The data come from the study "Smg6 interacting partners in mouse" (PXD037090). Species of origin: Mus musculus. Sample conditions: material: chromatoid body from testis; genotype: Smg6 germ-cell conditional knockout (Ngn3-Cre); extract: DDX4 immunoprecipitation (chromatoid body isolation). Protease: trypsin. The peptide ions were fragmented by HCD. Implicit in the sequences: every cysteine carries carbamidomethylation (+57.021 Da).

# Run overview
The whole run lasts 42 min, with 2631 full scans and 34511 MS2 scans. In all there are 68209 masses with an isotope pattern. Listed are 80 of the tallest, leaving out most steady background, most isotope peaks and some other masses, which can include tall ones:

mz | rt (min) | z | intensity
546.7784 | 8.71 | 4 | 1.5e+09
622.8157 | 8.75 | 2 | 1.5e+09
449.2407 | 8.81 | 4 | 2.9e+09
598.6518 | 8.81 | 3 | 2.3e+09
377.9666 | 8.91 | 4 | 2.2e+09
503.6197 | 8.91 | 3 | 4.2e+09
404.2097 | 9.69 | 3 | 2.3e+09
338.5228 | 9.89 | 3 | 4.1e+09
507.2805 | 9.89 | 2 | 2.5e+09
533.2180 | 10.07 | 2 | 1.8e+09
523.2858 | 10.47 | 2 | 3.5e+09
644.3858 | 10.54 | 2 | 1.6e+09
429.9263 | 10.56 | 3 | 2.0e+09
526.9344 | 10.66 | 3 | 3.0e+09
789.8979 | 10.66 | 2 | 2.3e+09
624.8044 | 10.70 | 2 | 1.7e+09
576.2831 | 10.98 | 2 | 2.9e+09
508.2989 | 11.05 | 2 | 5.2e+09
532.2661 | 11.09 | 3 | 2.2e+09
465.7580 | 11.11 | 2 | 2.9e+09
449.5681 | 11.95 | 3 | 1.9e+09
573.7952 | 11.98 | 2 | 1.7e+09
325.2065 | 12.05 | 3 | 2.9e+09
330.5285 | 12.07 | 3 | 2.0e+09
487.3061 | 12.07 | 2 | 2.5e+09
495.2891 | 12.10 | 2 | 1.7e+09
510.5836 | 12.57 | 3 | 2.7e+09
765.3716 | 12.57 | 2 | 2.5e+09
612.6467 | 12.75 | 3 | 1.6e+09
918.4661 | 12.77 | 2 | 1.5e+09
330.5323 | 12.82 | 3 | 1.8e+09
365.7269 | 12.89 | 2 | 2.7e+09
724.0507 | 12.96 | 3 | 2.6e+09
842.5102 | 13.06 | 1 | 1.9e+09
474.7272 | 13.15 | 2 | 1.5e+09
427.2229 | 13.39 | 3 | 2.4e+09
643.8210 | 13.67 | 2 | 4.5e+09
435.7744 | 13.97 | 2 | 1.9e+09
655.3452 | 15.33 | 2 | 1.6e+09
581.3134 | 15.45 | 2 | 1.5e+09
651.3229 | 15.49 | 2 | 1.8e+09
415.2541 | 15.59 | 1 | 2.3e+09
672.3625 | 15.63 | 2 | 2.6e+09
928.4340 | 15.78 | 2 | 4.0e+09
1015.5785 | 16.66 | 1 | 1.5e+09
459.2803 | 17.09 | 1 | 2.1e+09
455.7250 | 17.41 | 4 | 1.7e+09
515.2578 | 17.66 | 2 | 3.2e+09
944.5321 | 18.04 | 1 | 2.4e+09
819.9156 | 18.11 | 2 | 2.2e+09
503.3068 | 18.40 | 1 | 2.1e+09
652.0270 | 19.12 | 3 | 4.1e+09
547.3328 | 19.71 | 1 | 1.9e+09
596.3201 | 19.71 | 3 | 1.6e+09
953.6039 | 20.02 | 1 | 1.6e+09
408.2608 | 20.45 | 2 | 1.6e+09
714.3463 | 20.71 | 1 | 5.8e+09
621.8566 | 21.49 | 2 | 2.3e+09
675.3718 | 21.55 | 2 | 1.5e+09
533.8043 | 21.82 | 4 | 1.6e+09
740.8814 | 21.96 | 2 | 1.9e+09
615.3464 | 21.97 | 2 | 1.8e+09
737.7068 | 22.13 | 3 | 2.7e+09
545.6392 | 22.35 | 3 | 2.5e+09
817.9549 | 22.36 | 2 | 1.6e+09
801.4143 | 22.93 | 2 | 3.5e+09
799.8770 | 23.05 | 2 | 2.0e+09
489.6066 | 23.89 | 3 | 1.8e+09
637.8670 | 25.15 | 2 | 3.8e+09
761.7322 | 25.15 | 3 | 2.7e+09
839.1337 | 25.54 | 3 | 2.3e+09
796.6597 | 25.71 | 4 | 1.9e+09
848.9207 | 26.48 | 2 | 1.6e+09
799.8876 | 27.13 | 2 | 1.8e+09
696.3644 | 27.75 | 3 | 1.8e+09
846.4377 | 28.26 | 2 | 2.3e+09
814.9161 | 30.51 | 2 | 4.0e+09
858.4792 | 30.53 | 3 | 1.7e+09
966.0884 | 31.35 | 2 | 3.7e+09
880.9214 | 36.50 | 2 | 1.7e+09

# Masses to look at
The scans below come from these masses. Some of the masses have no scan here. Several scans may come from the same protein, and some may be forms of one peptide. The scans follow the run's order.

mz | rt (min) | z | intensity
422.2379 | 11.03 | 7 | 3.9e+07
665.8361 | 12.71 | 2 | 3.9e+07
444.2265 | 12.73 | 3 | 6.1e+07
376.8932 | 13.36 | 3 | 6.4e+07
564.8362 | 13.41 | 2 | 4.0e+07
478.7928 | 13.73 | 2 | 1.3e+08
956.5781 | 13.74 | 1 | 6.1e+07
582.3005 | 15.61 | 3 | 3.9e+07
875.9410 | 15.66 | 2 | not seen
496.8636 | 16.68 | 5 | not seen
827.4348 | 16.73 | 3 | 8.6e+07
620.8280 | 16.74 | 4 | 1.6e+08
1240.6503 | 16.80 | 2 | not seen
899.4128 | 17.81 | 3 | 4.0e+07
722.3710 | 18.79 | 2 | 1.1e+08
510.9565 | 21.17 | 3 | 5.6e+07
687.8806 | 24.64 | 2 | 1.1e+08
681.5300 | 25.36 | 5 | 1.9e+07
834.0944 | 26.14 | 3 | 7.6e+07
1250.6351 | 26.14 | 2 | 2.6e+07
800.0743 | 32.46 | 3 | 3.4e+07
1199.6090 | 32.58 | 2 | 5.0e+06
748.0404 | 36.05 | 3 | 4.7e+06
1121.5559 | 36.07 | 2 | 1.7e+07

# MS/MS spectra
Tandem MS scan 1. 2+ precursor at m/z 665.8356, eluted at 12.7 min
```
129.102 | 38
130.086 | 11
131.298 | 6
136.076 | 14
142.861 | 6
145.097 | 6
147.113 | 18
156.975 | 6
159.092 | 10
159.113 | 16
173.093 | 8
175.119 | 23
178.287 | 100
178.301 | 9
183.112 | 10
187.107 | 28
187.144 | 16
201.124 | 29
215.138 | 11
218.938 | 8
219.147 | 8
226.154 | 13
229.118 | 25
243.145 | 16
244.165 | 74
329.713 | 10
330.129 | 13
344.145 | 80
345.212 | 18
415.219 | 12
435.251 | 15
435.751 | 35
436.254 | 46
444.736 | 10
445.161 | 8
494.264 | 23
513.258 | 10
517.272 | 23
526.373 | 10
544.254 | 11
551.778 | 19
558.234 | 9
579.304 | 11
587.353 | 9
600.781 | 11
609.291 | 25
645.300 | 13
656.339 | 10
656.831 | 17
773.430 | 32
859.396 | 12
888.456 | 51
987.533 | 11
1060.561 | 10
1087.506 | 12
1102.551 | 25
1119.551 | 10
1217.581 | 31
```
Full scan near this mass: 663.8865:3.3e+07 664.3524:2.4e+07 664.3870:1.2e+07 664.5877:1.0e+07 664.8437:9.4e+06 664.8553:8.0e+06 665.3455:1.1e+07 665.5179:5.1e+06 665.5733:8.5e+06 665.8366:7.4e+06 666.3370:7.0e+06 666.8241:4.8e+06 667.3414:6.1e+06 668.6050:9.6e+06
Peptide candidates: {"IDDVDWNKTPK": "99%"}
From: Piwi-like protein 2 (Piwil2, Q8CDG1)
Fragment annotation:
129.102 y1-H2O
130.086 y1-NH3
147.113 y1
159.092 immonium W
201.124 a2
226.154 y2-H2O
229.118 b2
243.145 internal NK
244.165 y2
330.129 internal DDV
344.145 b3
345.212 y3
444.736 y7²⁺
494.264 y8²⁺
544.254 b9²⁺
551.778 y9²⁺
558.234 b5
587.353 y5
600.781 y10-NH3²⁺
609.291 y10²⁺
656.831 precursor-H2O²⁺
773.430 y6
888.456 y7
987.533 y8
1087.506 b9
1102.551 y9
1217.581 y10

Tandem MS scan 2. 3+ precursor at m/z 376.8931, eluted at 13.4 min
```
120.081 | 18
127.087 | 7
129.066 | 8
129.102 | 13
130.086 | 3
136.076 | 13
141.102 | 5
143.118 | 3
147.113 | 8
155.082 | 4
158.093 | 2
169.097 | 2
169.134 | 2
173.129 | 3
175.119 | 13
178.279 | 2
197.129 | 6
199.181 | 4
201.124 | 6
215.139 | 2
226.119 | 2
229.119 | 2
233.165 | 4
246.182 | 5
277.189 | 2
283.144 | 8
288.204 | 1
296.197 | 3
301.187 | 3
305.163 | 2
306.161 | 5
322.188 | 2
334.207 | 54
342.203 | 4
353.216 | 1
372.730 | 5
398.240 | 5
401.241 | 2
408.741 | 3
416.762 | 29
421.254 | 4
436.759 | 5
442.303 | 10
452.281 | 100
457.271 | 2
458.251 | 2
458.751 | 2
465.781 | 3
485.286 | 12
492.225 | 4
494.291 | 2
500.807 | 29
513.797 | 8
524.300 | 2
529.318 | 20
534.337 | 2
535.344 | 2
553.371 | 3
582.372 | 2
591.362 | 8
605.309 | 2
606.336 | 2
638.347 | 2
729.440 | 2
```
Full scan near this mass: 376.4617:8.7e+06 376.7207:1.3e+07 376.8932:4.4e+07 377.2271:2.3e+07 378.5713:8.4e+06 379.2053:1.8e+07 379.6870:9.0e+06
Peptide candidates: {"AGPAGR[+28.0313]GLVFR": "90%"}
From: Piwi-like protein 2 (Piwil2, Q8CDG1)
Fragment annotation:
120.081 immonium F
127.087 internal GP-CO
129.066 b2
141.102 internal PA-CO
155.082 internal GP
158.093 y1-NH3
169.097 internal PA
175.119 y1
226.119 b3
305.163 y2-NH3
322.188 y2
334.207 y9³⁺
353.216 y10³⁺
416.762 y7²⁺
421.254 y3
452.281 y8²⁺
500.807 y9²⁺
529.318 y10²⁺
534.337 y4
591.362 y5

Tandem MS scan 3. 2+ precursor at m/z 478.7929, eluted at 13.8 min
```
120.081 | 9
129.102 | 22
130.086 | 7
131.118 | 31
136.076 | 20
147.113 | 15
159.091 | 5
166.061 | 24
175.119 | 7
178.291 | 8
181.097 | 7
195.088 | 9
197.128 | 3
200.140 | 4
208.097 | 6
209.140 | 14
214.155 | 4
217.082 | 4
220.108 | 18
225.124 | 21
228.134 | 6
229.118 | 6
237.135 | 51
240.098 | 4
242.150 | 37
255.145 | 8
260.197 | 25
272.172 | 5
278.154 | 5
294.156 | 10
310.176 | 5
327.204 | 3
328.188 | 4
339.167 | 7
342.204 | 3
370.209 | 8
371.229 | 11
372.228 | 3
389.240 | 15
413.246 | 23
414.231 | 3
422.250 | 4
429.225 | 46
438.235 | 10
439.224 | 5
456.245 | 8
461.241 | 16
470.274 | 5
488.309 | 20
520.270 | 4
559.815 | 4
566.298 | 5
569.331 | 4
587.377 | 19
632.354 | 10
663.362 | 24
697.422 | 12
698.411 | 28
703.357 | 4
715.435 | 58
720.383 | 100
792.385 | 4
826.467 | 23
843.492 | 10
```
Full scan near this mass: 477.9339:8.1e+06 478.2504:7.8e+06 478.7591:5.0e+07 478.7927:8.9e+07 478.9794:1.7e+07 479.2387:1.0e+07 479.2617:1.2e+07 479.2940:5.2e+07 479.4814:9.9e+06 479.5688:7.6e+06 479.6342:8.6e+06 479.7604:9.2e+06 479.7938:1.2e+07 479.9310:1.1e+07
Peptide candidates: {"LQQVVELK": "99%"}
From: Piwi-like protein 2 (Piwil2, Q8CDG1)
Fragment annotation:
129.102 y1-H2O
130.086 y1-NH3
147.113 y1
214.155 a2
225.124 b2-NH3
242.150 b2
260.197 y2
310.176 internal VVE-H2O
327.204 internal QVV
328.188 internal VVE
342.204 internal VEL
370.209 b3
371.229 y3-H2O
389.240 y3
413.246 y7-H2O²⁺
422.250 y7²⁺
456.245 internal QVVE
488.309 y4
587.377 y5
697.422 y6-H2O
698.411 y6-NH3
715.435 y6
826.467 y7-NH3
843.492 y7

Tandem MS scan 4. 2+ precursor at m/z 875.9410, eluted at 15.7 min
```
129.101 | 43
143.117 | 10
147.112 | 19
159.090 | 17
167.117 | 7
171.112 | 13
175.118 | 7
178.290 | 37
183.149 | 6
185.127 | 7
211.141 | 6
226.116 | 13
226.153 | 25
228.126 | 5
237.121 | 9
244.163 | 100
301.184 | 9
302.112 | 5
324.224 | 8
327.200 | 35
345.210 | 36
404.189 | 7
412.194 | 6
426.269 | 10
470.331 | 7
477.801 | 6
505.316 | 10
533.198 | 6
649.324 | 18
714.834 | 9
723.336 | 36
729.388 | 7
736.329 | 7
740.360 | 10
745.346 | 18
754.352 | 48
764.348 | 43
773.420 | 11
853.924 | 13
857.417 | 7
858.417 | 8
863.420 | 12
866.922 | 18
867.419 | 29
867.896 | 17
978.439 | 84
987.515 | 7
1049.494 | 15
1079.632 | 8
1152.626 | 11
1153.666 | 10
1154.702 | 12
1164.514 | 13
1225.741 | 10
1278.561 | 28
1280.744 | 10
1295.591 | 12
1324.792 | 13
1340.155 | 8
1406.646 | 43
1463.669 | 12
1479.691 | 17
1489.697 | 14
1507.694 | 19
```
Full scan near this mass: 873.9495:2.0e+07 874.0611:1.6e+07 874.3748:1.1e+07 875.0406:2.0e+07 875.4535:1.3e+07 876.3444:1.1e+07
Relative to scan 1, the neutral mass is about 420.21 Da heavier. Shared peaks include scan 1's y1, y2, y3, y6 and y8. Moved by the same mass, divided by the ion's charge: that scan's b2 to 649.324 (b5 here), b3 to 764.348 (b6 here), b5 to 978.439 (b8 here), b9 to 1507.694 (b12 here), b9²⁺ to 754.352 (b12²⁺ here).
Peptide candidates: {"TYRIDDVDWNKTPK": "99%"}
From: Piwi-like protein 2 (Piwil2, Q8CDG1)
Fragment annotation:
129.101 y1-H2O
147.112 y1
159.090 immonium W
226.153 y2-H2O
237.121 a2
244.163 y2
302.112 internal DW
327.200 y3-H2O
345.210 y3
404.189 b3-NH3
649.324 b5
745.346 b12-H2O²⁺
754.352 b12²⁺
764.348 b6
773.420 y6
863.420 b7
866.922 precursor-H2O²⁺
867.419 precursor-NH3²⁺
978.439 b8
987.515 y8
1164.514 b9
1278.561 b10
1406.646 b11
1489.697 b12-H2O
1507.694 b12

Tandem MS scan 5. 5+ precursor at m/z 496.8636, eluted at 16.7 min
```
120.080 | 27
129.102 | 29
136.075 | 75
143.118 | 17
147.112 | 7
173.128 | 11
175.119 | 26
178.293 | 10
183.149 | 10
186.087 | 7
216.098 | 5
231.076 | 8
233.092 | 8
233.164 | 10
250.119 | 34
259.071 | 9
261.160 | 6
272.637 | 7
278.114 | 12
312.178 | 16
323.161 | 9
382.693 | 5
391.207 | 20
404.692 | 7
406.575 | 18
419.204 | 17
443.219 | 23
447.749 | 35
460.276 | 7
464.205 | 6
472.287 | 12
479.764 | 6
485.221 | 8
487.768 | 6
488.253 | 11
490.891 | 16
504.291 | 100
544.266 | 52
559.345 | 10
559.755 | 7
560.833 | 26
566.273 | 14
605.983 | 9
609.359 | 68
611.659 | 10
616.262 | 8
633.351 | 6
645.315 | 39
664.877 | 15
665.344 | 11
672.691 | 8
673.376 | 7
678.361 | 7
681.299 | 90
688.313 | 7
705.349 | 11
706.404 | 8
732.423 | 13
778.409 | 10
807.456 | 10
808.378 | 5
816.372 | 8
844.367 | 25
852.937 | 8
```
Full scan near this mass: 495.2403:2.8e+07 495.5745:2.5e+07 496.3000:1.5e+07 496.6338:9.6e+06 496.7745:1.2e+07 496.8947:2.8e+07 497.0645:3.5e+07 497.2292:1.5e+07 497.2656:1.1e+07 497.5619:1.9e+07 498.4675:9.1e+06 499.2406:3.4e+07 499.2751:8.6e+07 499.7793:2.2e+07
Peptide candidates: {"NYGITVKEDDQPLLIHRPSER": "99%"}
From: Piwi-like protein 2 (Piwil2, Q8CDG1)
Fragment annotation:
136.075 immonium Y
175.119 y1
250.119 a2
278.114 b2
382.693 y6-NH3²⁺
391.207 y6²⁺
406.575 y10³⁺
447.749 y7²⁺
504.291 y8²⁺
559.755 b10-NH3²⁺
560.833 y9²⁺
609.359 y10²⁺
611.659 y15³⁺
664.877 y11-NH3²⁺
678.361 y17³⁺
852.937 y14²⁺

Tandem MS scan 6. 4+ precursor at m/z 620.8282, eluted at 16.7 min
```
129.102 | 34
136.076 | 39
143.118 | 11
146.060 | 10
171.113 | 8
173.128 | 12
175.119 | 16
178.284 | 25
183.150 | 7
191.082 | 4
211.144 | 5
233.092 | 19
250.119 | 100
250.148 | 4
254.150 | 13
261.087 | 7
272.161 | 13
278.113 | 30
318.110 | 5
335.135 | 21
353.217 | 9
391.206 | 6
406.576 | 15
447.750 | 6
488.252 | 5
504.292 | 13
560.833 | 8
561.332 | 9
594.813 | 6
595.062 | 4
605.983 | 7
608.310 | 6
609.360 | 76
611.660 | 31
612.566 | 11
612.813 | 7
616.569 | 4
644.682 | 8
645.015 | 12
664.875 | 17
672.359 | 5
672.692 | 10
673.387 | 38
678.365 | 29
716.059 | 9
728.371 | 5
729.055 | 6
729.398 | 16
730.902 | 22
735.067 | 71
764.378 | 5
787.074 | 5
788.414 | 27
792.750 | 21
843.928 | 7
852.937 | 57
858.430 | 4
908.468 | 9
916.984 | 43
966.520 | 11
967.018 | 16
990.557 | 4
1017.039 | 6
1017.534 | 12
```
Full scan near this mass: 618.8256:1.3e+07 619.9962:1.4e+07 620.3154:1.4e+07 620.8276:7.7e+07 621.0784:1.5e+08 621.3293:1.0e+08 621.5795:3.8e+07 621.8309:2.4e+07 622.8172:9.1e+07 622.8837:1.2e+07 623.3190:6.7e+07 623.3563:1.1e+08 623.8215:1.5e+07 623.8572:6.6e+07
The same neutral mass as scan 5, in a different charge state and at about the same time. Shared peaks include scan 5's y7²⁺, y8²⁺, y9²⁺, y10²⁺, y10³⁺, y14²⁺, y15³⁺ and y17³⁺.
Peptide candidates: {"NYGITVKEDDQPLLIHRPSER": "99%"}
From: Piwi-like protein 2 (Piwil2, Q8CDG1)
Fragment annotation:
136.076 immonium Y
143.118 internal GI-CO
171.113 internal GI
175.119 y1
183.150 internal PL-CO
211.144 internal PL
250.119 a2
254.150 internal GIT-H2O
261.087 b2-NH3
272.161 internal GIT
278.113 b2
318.110 b3-NH3
335.135 b3
391.206 y6²⁺
406.576 y10³⁺
447.750 y7²⁺
488.252 y4
504.292 y8²⁺
560.833 y9²⁺
561.332 y9²⁺ 13C
609.360 y10²⁺
611.660 y15³⁺
616.569 precursor-NH3⁴⁺
644.682 y16³⁺
645.015 y16³⁺ 13C
664.875 y11-NH3²⁺
673.387 y11²⁺
678.365 y17³⁺
716.059 y18³⁺
730.902 y12²⁺
735.067 y19³⁺
764.378 y6-NH3
788.414 y13²⁺
843.928 y14-H2O²⁺
852.937 y14²⁺
908.468 y15-NH3²⁺
916.984 y15²⁺
966.520 y16²⁺
967.018 y16²⁺ 13C
990.557 y8-NH3
1017.039 y17²⁺
1017.534 y17²⁺ 13C

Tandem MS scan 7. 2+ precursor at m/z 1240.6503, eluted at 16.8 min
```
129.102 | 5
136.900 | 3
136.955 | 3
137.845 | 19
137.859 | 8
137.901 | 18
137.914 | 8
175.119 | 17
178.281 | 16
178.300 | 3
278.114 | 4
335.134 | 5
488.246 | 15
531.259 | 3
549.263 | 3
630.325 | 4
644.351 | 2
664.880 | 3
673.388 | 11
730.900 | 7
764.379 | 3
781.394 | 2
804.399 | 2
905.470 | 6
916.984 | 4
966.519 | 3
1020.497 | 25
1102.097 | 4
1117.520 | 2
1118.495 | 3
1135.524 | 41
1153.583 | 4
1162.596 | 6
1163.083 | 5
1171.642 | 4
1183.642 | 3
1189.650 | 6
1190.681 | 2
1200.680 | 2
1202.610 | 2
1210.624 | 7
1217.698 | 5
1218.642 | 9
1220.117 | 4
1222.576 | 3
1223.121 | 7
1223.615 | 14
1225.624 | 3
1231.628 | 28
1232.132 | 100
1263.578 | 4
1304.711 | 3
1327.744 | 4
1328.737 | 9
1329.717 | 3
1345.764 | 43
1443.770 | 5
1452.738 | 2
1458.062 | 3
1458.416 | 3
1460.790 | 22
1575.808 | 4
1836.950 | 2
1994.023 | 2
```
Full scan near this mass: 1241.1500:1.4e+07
Same neutral mass as scan 6, in a different charge state and at about the same time. The peaks in common include scan 6's b2, b3, y1, y4, y11²⁺, y12²⁺, y15²⁺ and y16²⁺.
Peptide candidates: {"NYGITVKEDDQPLLIHRPSER": "99%"}
From: Piwi-like protein 2 (Piwil2, Q8CDG1)
Fragment annotation:
175.119 y1
278.114 b2
335.134 b3
488.246 y4
531.259 b5-H2O
549.263 b5
630.325 b6-H2O
644.351 y5
664.880 y11-NH3²⁺
673.388 y11²⁺
730.900 y12²⁺
764.379 y6-NH3
781.394 y6
905.470 b8
916.984 y15²⁺
966.519 y16²⁺
1020.497 b9
1102.097 y19²⁺
1117.520 b10-H2O
1118.495 b10-NH3
1135.524 b10
1153.583 b20²⁺
1183.642 y20²⁺
1200.680 y10-NH3
1217.698 y10
1231.628 precursor-H2O²⁺
1232.132 precursor-NH3²⁺
1263.578 b11
1327.744 y11-H2O
1328.737 y11-NH3
1345.764 y11
1443.770 y12-NH3
1460.790 y12
1575.808 y13
1836.950 b16

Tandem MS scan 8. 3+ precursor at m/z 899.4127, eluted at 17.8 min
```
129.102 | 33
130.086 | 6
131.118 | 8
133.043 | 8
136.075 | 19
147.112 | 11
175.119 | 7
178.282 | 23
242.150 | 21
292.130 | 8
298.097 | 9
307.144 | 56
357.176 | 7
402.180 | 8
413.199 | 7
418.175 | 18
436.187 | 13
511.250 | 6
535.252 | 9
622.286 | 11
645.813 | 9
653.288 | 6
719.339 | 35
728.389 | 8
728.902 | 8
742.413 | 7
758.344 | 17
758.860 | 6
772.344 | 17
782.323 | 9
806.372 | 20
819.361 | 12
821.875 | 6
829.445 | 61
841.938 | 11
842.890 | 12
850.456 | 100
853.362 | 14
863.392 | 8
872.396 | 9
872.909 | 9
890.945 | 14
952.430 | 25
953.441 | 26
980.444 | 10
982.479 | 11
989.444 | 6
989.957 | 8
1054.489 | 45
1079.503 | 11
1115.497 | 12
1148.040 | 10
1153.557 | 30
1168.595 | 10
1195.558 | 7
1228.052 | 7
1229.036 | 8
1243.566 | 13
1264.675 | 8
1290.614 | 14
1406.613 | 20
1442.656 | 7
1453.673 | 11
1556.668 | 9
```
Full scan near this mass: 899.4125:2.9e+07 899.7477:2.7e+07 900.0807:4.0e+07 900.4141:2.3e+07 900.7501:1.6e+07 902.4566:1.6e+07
Peptide candidates: {"IQCHNEAVYQYHVTFSPSVECK": "99%"}
From: Piwi-like protein 2 (Piwil2, Q8CDG1)
Fragment annotation:
129.102 y1-H2O
130.086 y1-NH3
133.043 immonium C(cam)
136.075 immonium Y
147.112 y1
242.150 b2
292.130 internal YQ
298.097 internal CH
307.144 y2
402.180 b3
418.175 y3-H2O
436.187 y3
535.252 y4
622.286 y5
645.813 y11²⁺
653.288 b5
719.339 y6
772.344 b12²⁺
782.323 b6
806.372 y7
821.875 b13²⁺
853.362 b7
863.392 b14-H2O²⁺
872.396 b14²⁺
872.909 y14²⁺
952.430 b8
953.441 y8
980.444 b16-H2O²⁺
989.444 b16²⁺
1054.489 y9
1079.503 y18²⁺
1115.497 b9
1148.040 y19²⁺
1153.557 y10
1195.558 b20²⁺
1228.052 y20²⁺
1243.566 b10
1290.614 y11
1406.613 b11
1453.673 y12

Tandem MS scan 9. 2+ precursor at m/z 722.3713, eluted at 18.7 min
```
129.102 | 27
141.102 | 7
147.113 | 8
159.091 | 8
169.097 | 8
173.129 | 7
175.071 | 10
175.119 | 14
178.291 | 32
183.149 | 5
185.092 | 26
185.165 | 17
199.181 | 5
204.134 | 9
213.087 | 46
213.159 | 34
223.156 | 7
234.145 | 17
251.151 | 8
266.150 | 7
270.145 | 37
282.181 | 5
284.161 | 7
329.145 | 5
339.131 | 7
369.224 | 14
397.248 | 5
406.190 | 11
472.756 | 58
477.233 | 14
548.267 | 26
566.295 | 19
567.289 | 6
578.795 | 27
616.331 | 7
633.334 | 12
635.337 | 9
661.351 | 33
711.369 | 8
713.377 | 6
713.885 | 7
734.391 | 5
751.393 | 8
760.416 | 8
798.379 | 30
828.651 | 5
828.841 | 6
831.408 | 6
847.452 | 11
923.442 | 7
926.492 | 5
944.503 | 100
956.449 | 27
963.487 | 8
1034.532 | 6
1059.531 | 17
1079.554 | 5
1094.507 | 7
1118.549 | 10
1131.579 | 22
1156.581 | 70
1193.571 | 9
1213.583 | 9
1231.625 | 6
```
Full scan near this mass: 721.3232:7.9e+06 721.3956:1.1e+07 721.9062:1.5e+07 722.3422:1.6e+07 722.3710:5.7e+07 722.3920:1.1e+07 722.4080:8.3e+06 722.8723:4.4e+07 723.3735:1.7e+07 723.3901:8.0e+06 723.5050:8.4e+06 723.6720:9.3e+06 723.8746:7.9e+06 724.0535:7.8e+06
Peptide candidates: {"SSLPDPSVLAAGDSK": "99%"}
From: Piwi-like protein 2 (Piwil2, Q8CDG1)
Fragment annotation:
129.102 y1-H2O
147.113 y1
175.071 b2
185.092 internal PS
213.087 internal PD
234.145 y2
266.150 internal PSV-H2O
270.145 b3-H2O
284.161 internal PSV
406.190 y4
472.756 y10²⁺
477.233 y5
548.267 y6
578.795 y12²⁺
635.337 y13²⁺
661.351 y7
760.416 y8
847.452 y9
926.492 y10-H2O
944.503 y10
1059.531 y11
1156.581 y12
Apparently also in the isolation window: LVVPATQCGSLIGK (2+, m/z 721.91): y2 204.134, b2 213.159, y7 734.391, y9 963.487, y10 1034.532, y11 1131.579

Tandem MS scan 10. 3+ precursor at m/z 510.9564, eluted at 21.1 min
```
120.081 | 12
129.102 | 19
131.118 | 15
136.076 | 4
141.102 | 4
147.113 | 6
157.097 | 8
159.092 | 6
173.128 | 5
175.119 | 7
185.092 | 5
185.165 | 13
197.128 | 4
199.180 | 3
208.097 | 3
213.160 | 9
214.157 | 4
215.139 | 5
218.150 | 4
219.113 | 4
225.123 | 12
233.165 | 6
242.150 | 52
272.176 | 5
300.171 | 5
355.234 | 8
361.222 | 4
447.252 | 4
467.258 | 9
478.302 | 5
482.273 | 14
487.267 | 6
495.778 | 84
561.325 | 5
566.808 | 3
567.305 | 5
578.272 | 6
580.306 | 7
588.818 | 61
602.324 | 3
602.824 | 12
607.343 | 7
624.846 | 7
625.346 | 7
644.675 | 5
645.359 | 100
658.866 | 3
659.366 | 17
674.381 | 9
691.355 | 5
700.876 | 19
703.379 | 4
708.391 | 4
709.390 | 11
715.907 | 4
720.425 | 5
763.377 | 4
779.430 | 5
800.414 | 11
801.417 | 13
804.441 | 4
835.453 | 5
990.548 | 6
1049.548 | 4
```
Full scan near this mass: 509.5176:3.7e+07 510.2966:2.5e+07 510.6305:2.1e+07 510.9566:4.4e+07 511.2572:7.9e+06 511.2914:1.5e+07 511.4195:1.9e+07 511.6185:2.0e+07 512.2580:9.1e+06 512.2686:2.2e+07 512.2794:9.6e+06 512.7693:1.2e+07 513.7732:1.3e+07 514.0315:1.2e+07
Peptide candidates: {"LQIWPGYAASIRR": "99%"}
From: Piwi-like protein 2 (Piwil2, Q8CDG1)
Fragment annotation:
136.076 immonium Y
159.092 immonium W
175.119 y1
214.157 a2
225.123 b2-NH3
242.150 b2
272.176 internal IW-CO
300.171 internal IW
355.234 b3
447.252 y8²⁺
487.267 y9-NH3²⁺
495.778 y9²⁺
580.306 y10-NH3²⁺
588.818 y10²⁺
645.359 y11²⁺
700.876 y12-NH3²⁺
709.390 y12²⁺
990.548 y9

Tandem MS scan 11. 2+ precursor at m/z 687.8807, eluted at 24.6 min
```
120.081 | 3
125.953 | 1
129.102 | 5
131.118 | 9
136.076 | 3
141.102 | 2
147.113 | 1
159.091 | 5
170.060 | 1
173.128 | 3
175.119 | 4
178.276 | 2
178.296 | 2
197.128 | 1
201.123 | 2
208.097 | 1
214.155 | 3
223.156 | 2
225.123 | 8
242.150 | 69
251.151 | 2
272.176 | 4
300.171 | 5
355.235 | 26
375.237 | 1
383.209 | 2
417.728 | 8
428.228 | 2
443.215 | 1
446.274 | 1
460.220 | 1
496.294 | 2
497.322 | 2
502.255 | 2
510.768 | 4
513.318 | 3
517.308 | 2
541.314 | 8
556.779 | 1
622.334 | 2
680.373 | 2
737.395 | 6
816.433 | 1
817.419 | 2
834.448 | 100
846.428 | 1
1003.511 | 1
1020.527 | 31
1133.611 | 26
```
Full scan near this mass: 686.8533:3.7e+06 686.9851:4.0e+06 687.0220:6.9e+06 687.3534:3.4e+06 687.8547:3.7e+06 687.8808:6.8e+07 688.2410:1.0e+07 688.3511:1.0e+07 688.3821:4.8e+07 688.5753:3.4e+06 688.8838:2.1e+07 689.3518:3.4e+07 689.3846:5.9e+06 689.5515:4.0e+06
Against scan 10, the neutral mass is about 156.10 Da lighter. Recurring here: scan 10's b2, b3 and y1. Moved by the same mass, divided by the ion's charge: that scan's y9 to 834.448 (y8 here), y9²⁺ to 417.728 (y8²⁺ here), y10²⁺ to 510.768 (y9²⁺ here).
Peptide candidates: {"LQIWPGYAASIR": "99%"}
From: Piwi-like protein 2 (Piwil2, Q8CDG1)
Fragment annotation:
136.076 immonium Y
159.091 immonium W
173.128 internal SI-CO
175.119 y1
201.123 internal SI
214.155 a2
225.123 b2-NH3
242.150 b2
272.176 internal IW-CO
300.171 internal IW
355.235 b3
375.237 y3
417.728 y8²⁺
428.228 internal QIW
446.274 y4
460.220 internal PGYAA
502.255 y9-NH3²⁺
510.768 y9²⁺
513.318 a4
517.308 y5
541.314 b4
622.334 y11-H2O²⁺
680.373 y6
737.395 y7
816.433 y8-H2O
817.419 y8-NH3
834.448 y8
1020.527 y9
1133.611 y10

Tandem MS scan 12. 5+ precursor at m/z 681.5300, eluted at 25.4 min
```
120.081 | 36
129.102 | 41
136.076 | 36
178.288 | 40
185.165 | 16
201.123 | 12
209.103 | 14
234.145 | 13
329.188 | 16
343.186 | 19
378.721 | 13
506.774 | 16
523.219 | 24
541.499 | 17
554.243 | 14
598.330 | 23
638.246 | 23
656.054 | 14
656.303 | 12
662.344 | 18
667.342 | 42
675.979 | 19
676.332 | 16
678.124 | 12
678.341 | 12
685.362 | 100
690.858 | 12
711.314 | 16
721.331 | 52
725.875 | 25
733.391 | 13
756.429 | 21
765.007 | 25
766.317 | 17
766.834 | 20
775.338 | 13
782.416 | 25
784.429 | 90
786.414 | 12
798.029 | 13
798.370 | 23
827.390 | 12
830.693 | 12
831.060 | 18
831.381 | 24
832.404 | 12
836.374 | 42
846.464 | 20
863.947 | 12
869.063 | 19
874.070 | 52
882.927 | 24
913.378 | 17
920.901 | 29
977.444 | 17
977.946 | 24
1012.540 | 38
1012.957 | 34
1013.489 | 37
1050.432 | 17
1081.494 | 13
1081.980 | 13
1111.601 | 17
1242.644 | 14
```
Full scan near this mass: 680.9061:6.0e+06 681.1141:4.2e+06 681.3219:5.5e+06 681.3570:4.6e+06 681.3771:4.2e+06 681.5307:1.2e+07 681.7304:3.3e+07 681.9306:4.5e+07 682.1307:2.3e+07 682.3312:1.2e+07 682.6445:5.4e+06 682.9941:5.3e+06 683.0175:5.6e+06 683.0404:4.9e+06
Peptide candidates: {"VIRNDSVLDVMHAIYQQNKEHFQDECSK": "99%"}
From: Piwi-like protein 2 (Piwil2, Q8CDG1)
Fragment annotation:
120.081 immonium F
129.102 y1-H2O
136.076 immonium Y
185.165 a2
209.103 internal HA
234.145 y2
343.186 b6²⁺
506.774 b9²⁺
523.219 y4
598.330 b5
638.246 y5
667.342 b6-H2O
678.124 precursor-NH3⁵⁺
685.362 b6
711.314 y11²⁺
721.331 y17³⁺
725.875 b13²⁺
765.007 y18³⁺
766.834 y12-NH3²⁺
775.338 y12²⁺
782.416 b14²⁺
784.429 b7
798.029 y19³⁺
798.370 y19³⁺ 13C
836.374 y20³⁺
863.947 b15²⁺
874.070 y21³⁺
913.378 y7
920.901 y14²⁺
977.444 y15²⁺
977.946 y15²⁺ 13C
1012.540 b9
1012.957 y16²⁺
1050.432 y8
1081.494 y17²⁺
1111.601 b10
1242.644 b11

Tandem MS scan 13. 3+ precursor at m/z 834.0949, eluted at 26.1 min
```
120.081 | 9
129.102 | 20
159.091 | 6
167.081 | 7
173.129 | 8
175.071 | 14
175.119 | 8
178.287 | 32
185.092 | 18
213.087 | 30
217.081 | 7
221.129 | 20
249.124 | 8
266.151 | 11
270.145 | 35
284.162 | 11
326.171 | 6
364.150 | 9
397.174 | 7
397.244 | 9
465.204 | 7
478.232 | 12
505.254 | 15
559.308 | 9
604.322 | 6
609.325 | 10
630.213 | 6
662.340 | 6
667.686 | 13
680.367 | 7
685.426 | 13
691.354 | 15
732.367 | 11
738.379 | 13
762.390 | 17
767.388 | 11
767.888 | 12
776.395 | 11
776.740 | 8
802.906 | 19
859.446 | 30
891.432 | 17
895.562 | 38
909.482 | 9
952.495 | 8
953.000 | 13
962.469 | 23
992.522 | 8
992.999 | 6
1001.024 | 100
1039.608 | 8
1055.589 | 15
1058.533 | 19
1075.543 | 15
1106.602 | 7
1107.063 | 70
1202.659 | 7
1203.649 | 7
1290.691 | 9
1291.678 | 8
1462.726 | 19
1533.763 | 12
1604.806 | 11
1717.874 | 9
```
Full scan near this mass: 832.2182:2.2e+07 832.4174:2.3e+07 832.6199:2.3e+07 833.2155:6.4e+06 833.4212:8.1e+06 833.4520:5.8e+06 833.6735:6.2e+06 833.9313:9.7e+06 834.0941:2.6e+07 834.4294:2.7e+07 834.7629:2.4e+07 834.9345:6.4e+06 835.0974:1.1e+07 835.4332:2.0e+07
Relative to scan 9, the neutral mass is about 1056.53 Da heavier. Recurring here: scan 9's b2. Shifted by that mass: scan 9's y1 to 1203.649 (y11 here), y2 to 1290.691 (y12 here), y4 to 1462.726 (y14 here), y5 to 1533.763 (y15 here), y6 to 1604.806 (y16 here).
Peptide candidates: {"SSLPDPSVLAAGDSKLAEASVGWSR": "99%"}
From: Piwi-like protein 2 (Piwil2, Q8CDG1)
Fragment annotation:
159.091 immonium W
167.081 internal PS-H2O
175.071 b2
175.119 y1
185.092 internal PS
213.087 internal PD
266.151 internal PSV-H2O
270.145 b3-H2O
284.162 internal PSV
326.171 internal LPD
397.174 internal PDPS
397.244 internal PSVL
505.254 y4
604.322 y5
609.325 internal PDPSVL
691.354 y6
738.379 y22³⁺
762.390 y7
767.388 y15²⁺
767.888 y15²⁺ 13C
802.906 y16²⁺
859.446 y17²⁺
891.432 y8
952.495 y19²⁺
953.000 y19²⁺ 13C
962.469 y9
1001.024 y20²⁺
1058.533 y21²⁺
1075.543 y10
1107.063 y22²⁺
1203.649 y11
1290.691 y12
1462.726 y14
1533.763 y15
1604.806 y16
1717.874 y17

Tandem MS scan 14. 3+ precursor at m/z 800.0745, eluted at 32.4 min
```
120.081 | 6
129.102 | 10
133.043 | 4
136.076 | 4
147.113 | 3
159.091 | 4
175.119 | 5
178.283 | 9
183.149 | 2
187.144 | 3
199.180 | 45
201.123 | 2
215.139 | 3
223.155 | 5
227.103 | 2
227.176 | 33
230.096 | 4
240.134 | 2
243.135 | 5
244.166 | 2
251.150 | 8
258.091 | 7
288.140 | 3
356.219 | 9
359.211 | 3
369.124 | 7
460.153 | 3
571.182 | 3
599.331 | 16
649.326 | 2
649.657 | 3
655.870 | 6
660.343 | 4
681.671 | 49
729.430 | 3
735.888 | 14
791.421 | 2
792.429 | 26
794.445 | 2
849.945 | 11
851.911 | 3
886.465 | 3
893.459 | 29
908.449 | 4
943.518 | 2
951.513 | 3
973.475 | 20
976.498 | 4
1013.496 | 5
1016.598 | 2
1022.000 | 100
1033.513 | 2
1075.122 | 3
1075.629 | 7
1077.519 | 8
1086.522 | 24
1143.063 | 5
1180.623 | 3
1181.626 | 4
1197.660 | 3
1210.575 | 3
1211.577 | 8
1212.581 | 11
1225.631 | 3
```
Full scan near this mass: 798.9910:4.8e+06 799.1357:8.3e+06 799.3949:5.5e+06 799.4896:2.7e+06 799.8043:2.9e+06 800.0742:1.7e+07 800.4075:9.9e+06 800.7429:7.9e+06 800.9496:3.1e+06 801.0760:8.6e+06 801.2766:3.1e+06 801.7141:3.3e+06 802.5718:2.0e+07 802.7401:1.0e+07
Peptide candidates: {"ILEPCSDLCIPFYNVVFRR": "99%"}
From: Piwi-like protein 2 (Piwil2, Q8CDG1)
Fragment annotation:
120.081 immonium F
133.043 immonium C(cam)
136.076 immonium Y
175.119 y1
199.180 a2
215.139 internal LE-CO
227.103 internal EP
227.176 b2
230.096 internal PC-CO
243.135 internal LE
258.091 internal PC
356.219 b3
460.153 internal PCSD
599.331 y9²⁺
655.870 y10²⁺
681.671 y16³⁺
735.888 y11²⁺
792.429 y12²⁺
849.945 y13²⁺
893.459 y14²⁺
973.475 y15²⁺
1013.496 y16-NH3²⁺
1022.000 y16²⁺
1077.519 y17-H2O²⁺
1086.522 y17²⁺
1143.063 y18²⁺
1180.623 y9-NH3
1181.626 y9-NH3 13C
1197.660 y9

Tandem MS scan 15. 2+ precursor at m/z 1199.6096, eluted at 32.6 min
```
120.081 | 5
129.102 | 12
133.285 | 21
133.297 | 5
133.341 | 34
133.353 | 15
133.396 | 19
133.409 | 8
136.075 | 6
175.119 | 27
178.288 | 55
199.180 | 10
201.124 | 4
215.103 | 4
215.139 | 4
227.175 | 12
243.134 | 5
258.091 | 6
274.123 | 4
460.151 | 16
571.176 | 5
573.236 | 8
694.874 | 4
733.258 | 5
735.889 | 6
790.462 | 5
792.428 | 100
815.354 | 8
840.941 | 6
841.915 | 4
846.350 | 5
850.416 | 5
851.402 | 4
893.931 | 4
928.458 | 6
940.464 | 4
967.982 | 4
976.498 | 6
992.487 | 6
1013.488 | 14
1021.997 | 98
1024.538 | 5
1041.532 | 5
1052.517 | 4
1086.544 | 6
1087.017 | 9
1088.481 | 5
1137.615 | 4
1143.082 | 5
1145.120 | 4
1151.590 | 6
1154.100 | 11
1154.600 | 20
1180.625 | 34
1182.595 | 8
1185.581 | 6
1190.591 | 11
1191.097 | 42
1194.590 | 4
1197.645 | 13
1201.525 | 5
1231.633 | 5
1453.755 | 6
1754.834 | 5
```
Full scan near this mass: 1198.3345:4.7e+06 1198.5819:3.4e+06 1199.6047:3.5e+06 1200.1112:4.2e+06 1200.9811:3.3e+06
The same neutral mass as scan 14, at another charge and at about the same time. Recurring here: scan 14's b2, y1, y9, y11²⁺, y12²⁺, y16²⁺, y17²⁺ and y18²⁺.
Peptide candidates: {"ILEPCSDLCIPFYNVVFRR": "99%"}
From: Piwi-like protein 2 (Piwil2, Q8CDG1)
Fragment annotation:
120.081 immonium F
136.075 immonium Y
175.119 y1
199.180 a2
215.139 internal LE-CO
227.175 b2
243.134 internal LE
258.091 internal PC
274.123 internal LC
460.151 internal PCSD
573.236 internal PCSDL
735.889 y11²⁺
790.462 y6
792.428 y12²⁺
815.354 b7
840.941 y13-H2O²⁺
928.458 b8
1013.488 y16-NH3²⁺
1021.997 y16²⁺
1086.544 y17²⁺
1088.481 b9
1143.082 y18²⁺
1180.625 y9-NH3
1190.591 precursor-H2O²⁺
1191.097 precursor-NH3²⁺
1197.645 y9
1453.755 y11-NH3

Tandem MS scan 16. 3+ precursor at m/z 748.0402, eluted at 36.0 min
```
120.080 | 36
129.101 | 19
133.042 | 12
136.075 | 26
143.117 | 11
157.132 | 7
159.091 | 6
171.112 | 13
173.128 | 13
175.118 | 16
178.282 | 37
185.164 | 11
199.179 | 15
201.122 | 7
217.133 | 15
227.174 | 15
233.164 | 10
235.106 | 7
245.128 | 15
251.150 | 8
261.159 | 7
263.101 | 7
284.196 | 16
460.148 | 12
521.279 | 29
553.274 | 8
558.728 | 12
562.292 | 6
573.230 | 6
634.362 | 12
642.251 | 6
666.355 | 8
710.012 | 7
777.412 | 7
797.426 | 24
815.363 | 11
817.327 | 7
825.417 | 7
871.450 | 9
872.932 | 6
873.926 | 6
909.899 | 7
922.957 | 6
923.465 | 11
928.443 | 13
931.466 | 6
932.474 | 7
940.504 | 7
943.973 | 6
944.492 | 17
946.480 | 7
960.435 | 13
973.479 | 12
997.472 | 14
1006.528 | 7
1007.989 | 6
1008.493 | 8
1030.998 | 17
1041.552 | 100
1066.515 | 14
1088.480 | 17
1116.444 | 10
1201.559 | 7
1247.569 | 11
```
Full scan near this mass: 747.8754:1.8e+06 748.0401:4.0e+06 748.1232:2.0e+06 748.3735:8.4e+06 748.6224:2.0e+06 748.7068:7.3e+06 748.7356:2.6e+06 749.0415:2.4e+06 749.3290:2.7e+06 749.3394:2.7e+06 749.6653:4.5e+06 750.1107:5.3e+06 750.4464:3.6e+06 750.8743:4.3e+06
Against scan 14, this peptide measures about 156.10 Da lighter. Shared peaks include that scan's b2 and y1. Moved by the same mass, divided by the ion's charge: scan 14's y9 to 1041.552 (y8 here), y9²⁺ to 521.279 (y8²⁺ here).
Peptide candidates: {"ILEPCSDLCIPFYNVVFR": "99%"}
From: Piwi-like protein 2 (Piwil2, Q8CDG1)
Fragment annotation:
120.080 immonium F
133.042 immonium C(cam)
136.075 immonium Y
175.118 y1
199.179 a2
217.133 internal PF-CO
227.174 b2
245.128 internal PF
460.148 internal PCSD
521.279 y8²⁺
573.230 internal PCSDL
634.362 y5
797.426 y6
815.363 b7
928.443 b8
944.492 y7
1041.552 y8
1088.480 b9
1201.559 b10

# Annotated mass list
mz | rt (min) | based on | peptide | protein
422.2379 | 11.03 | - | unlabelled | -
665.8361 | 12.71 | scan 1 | IDDVDWNKTPK | Piwil2
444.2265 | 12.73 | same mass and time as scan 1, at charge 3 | IDDVDWNKTPK | Piwil2
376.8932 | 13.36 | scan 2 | AGPAGR[+28.0313]GLVFR | Piwil2
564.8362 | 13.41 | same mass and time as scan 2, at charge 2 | AGPAGR[+28.0313]GLVFR | Piwil2
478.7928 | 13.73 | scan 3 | LQQVVELK | Piwil2
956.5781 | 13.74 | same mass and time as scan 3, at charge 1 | LQQVVELK | Piwil2
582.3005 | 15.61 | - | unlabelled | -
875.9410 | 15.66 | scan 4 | TYRIDDVDWNKTPK | Piwil2
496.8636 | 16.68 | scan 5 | NYGITVKEDDQPLLIHRPSER | Piwil2
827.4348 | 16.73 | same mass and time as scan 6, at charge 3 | NYGITVKEDDQPLLIHRPSER | Piwil2
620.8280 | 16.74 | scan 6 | NYGITVKEDDQPLLIHRPSER | Piwil2
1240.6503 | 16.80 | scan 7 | NYGITVKEDDQPLLIHRPSER | Piwil2
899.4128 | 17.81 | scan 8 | IQCHNEAVYQYHVTFSPSVECK | Piwil2
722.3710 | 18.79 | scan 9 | SSLPDPSVLAAGDSK | Piwil2
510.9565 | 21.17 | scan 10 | LQIWPGYAASIRR | Piwil2
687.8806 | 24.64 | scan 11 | LQIWPGYAASIR | Piwil2
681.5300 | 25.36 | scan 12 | VIRNDSVLDVMHAIYQQNKEHFQDECSK | Piwil2
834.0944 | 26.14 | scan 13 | SSLPDPSVLAAGDSKLAEASVGWSR | Piwil2
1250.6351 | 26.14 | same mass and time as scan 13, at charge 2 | SSLPDPSVLAAGDSKLAEASVGWSR | Piwil2
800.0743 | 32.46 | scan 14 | ILEPCSDLCIPFYNVVFRR | Piwil2
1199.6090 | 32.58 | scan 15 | ILEPCSDLCIPFYNVVFRR | Piwil2
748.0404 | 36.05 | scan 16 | ILEPCSDLCIPFYNVVFR | Piwil2
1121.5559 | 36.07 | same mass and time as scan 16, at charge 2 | ILEPCSDLCIPFYNVVFR | Piwil2

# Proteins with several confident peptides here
- Scans 1, 2, 3, 4, 5, 6, 7, 8, 9, 10, 11, 12, 13, 14, 15 and 16: 13 peptides of Piwi-like protein 2 (Piwil2, Q8CDG1). These scans cover residues 40-50, 116-140, 231-252, 283-290, 309-327, 355-367, 382-409, 424-437 and 457-477 of its 971 residues.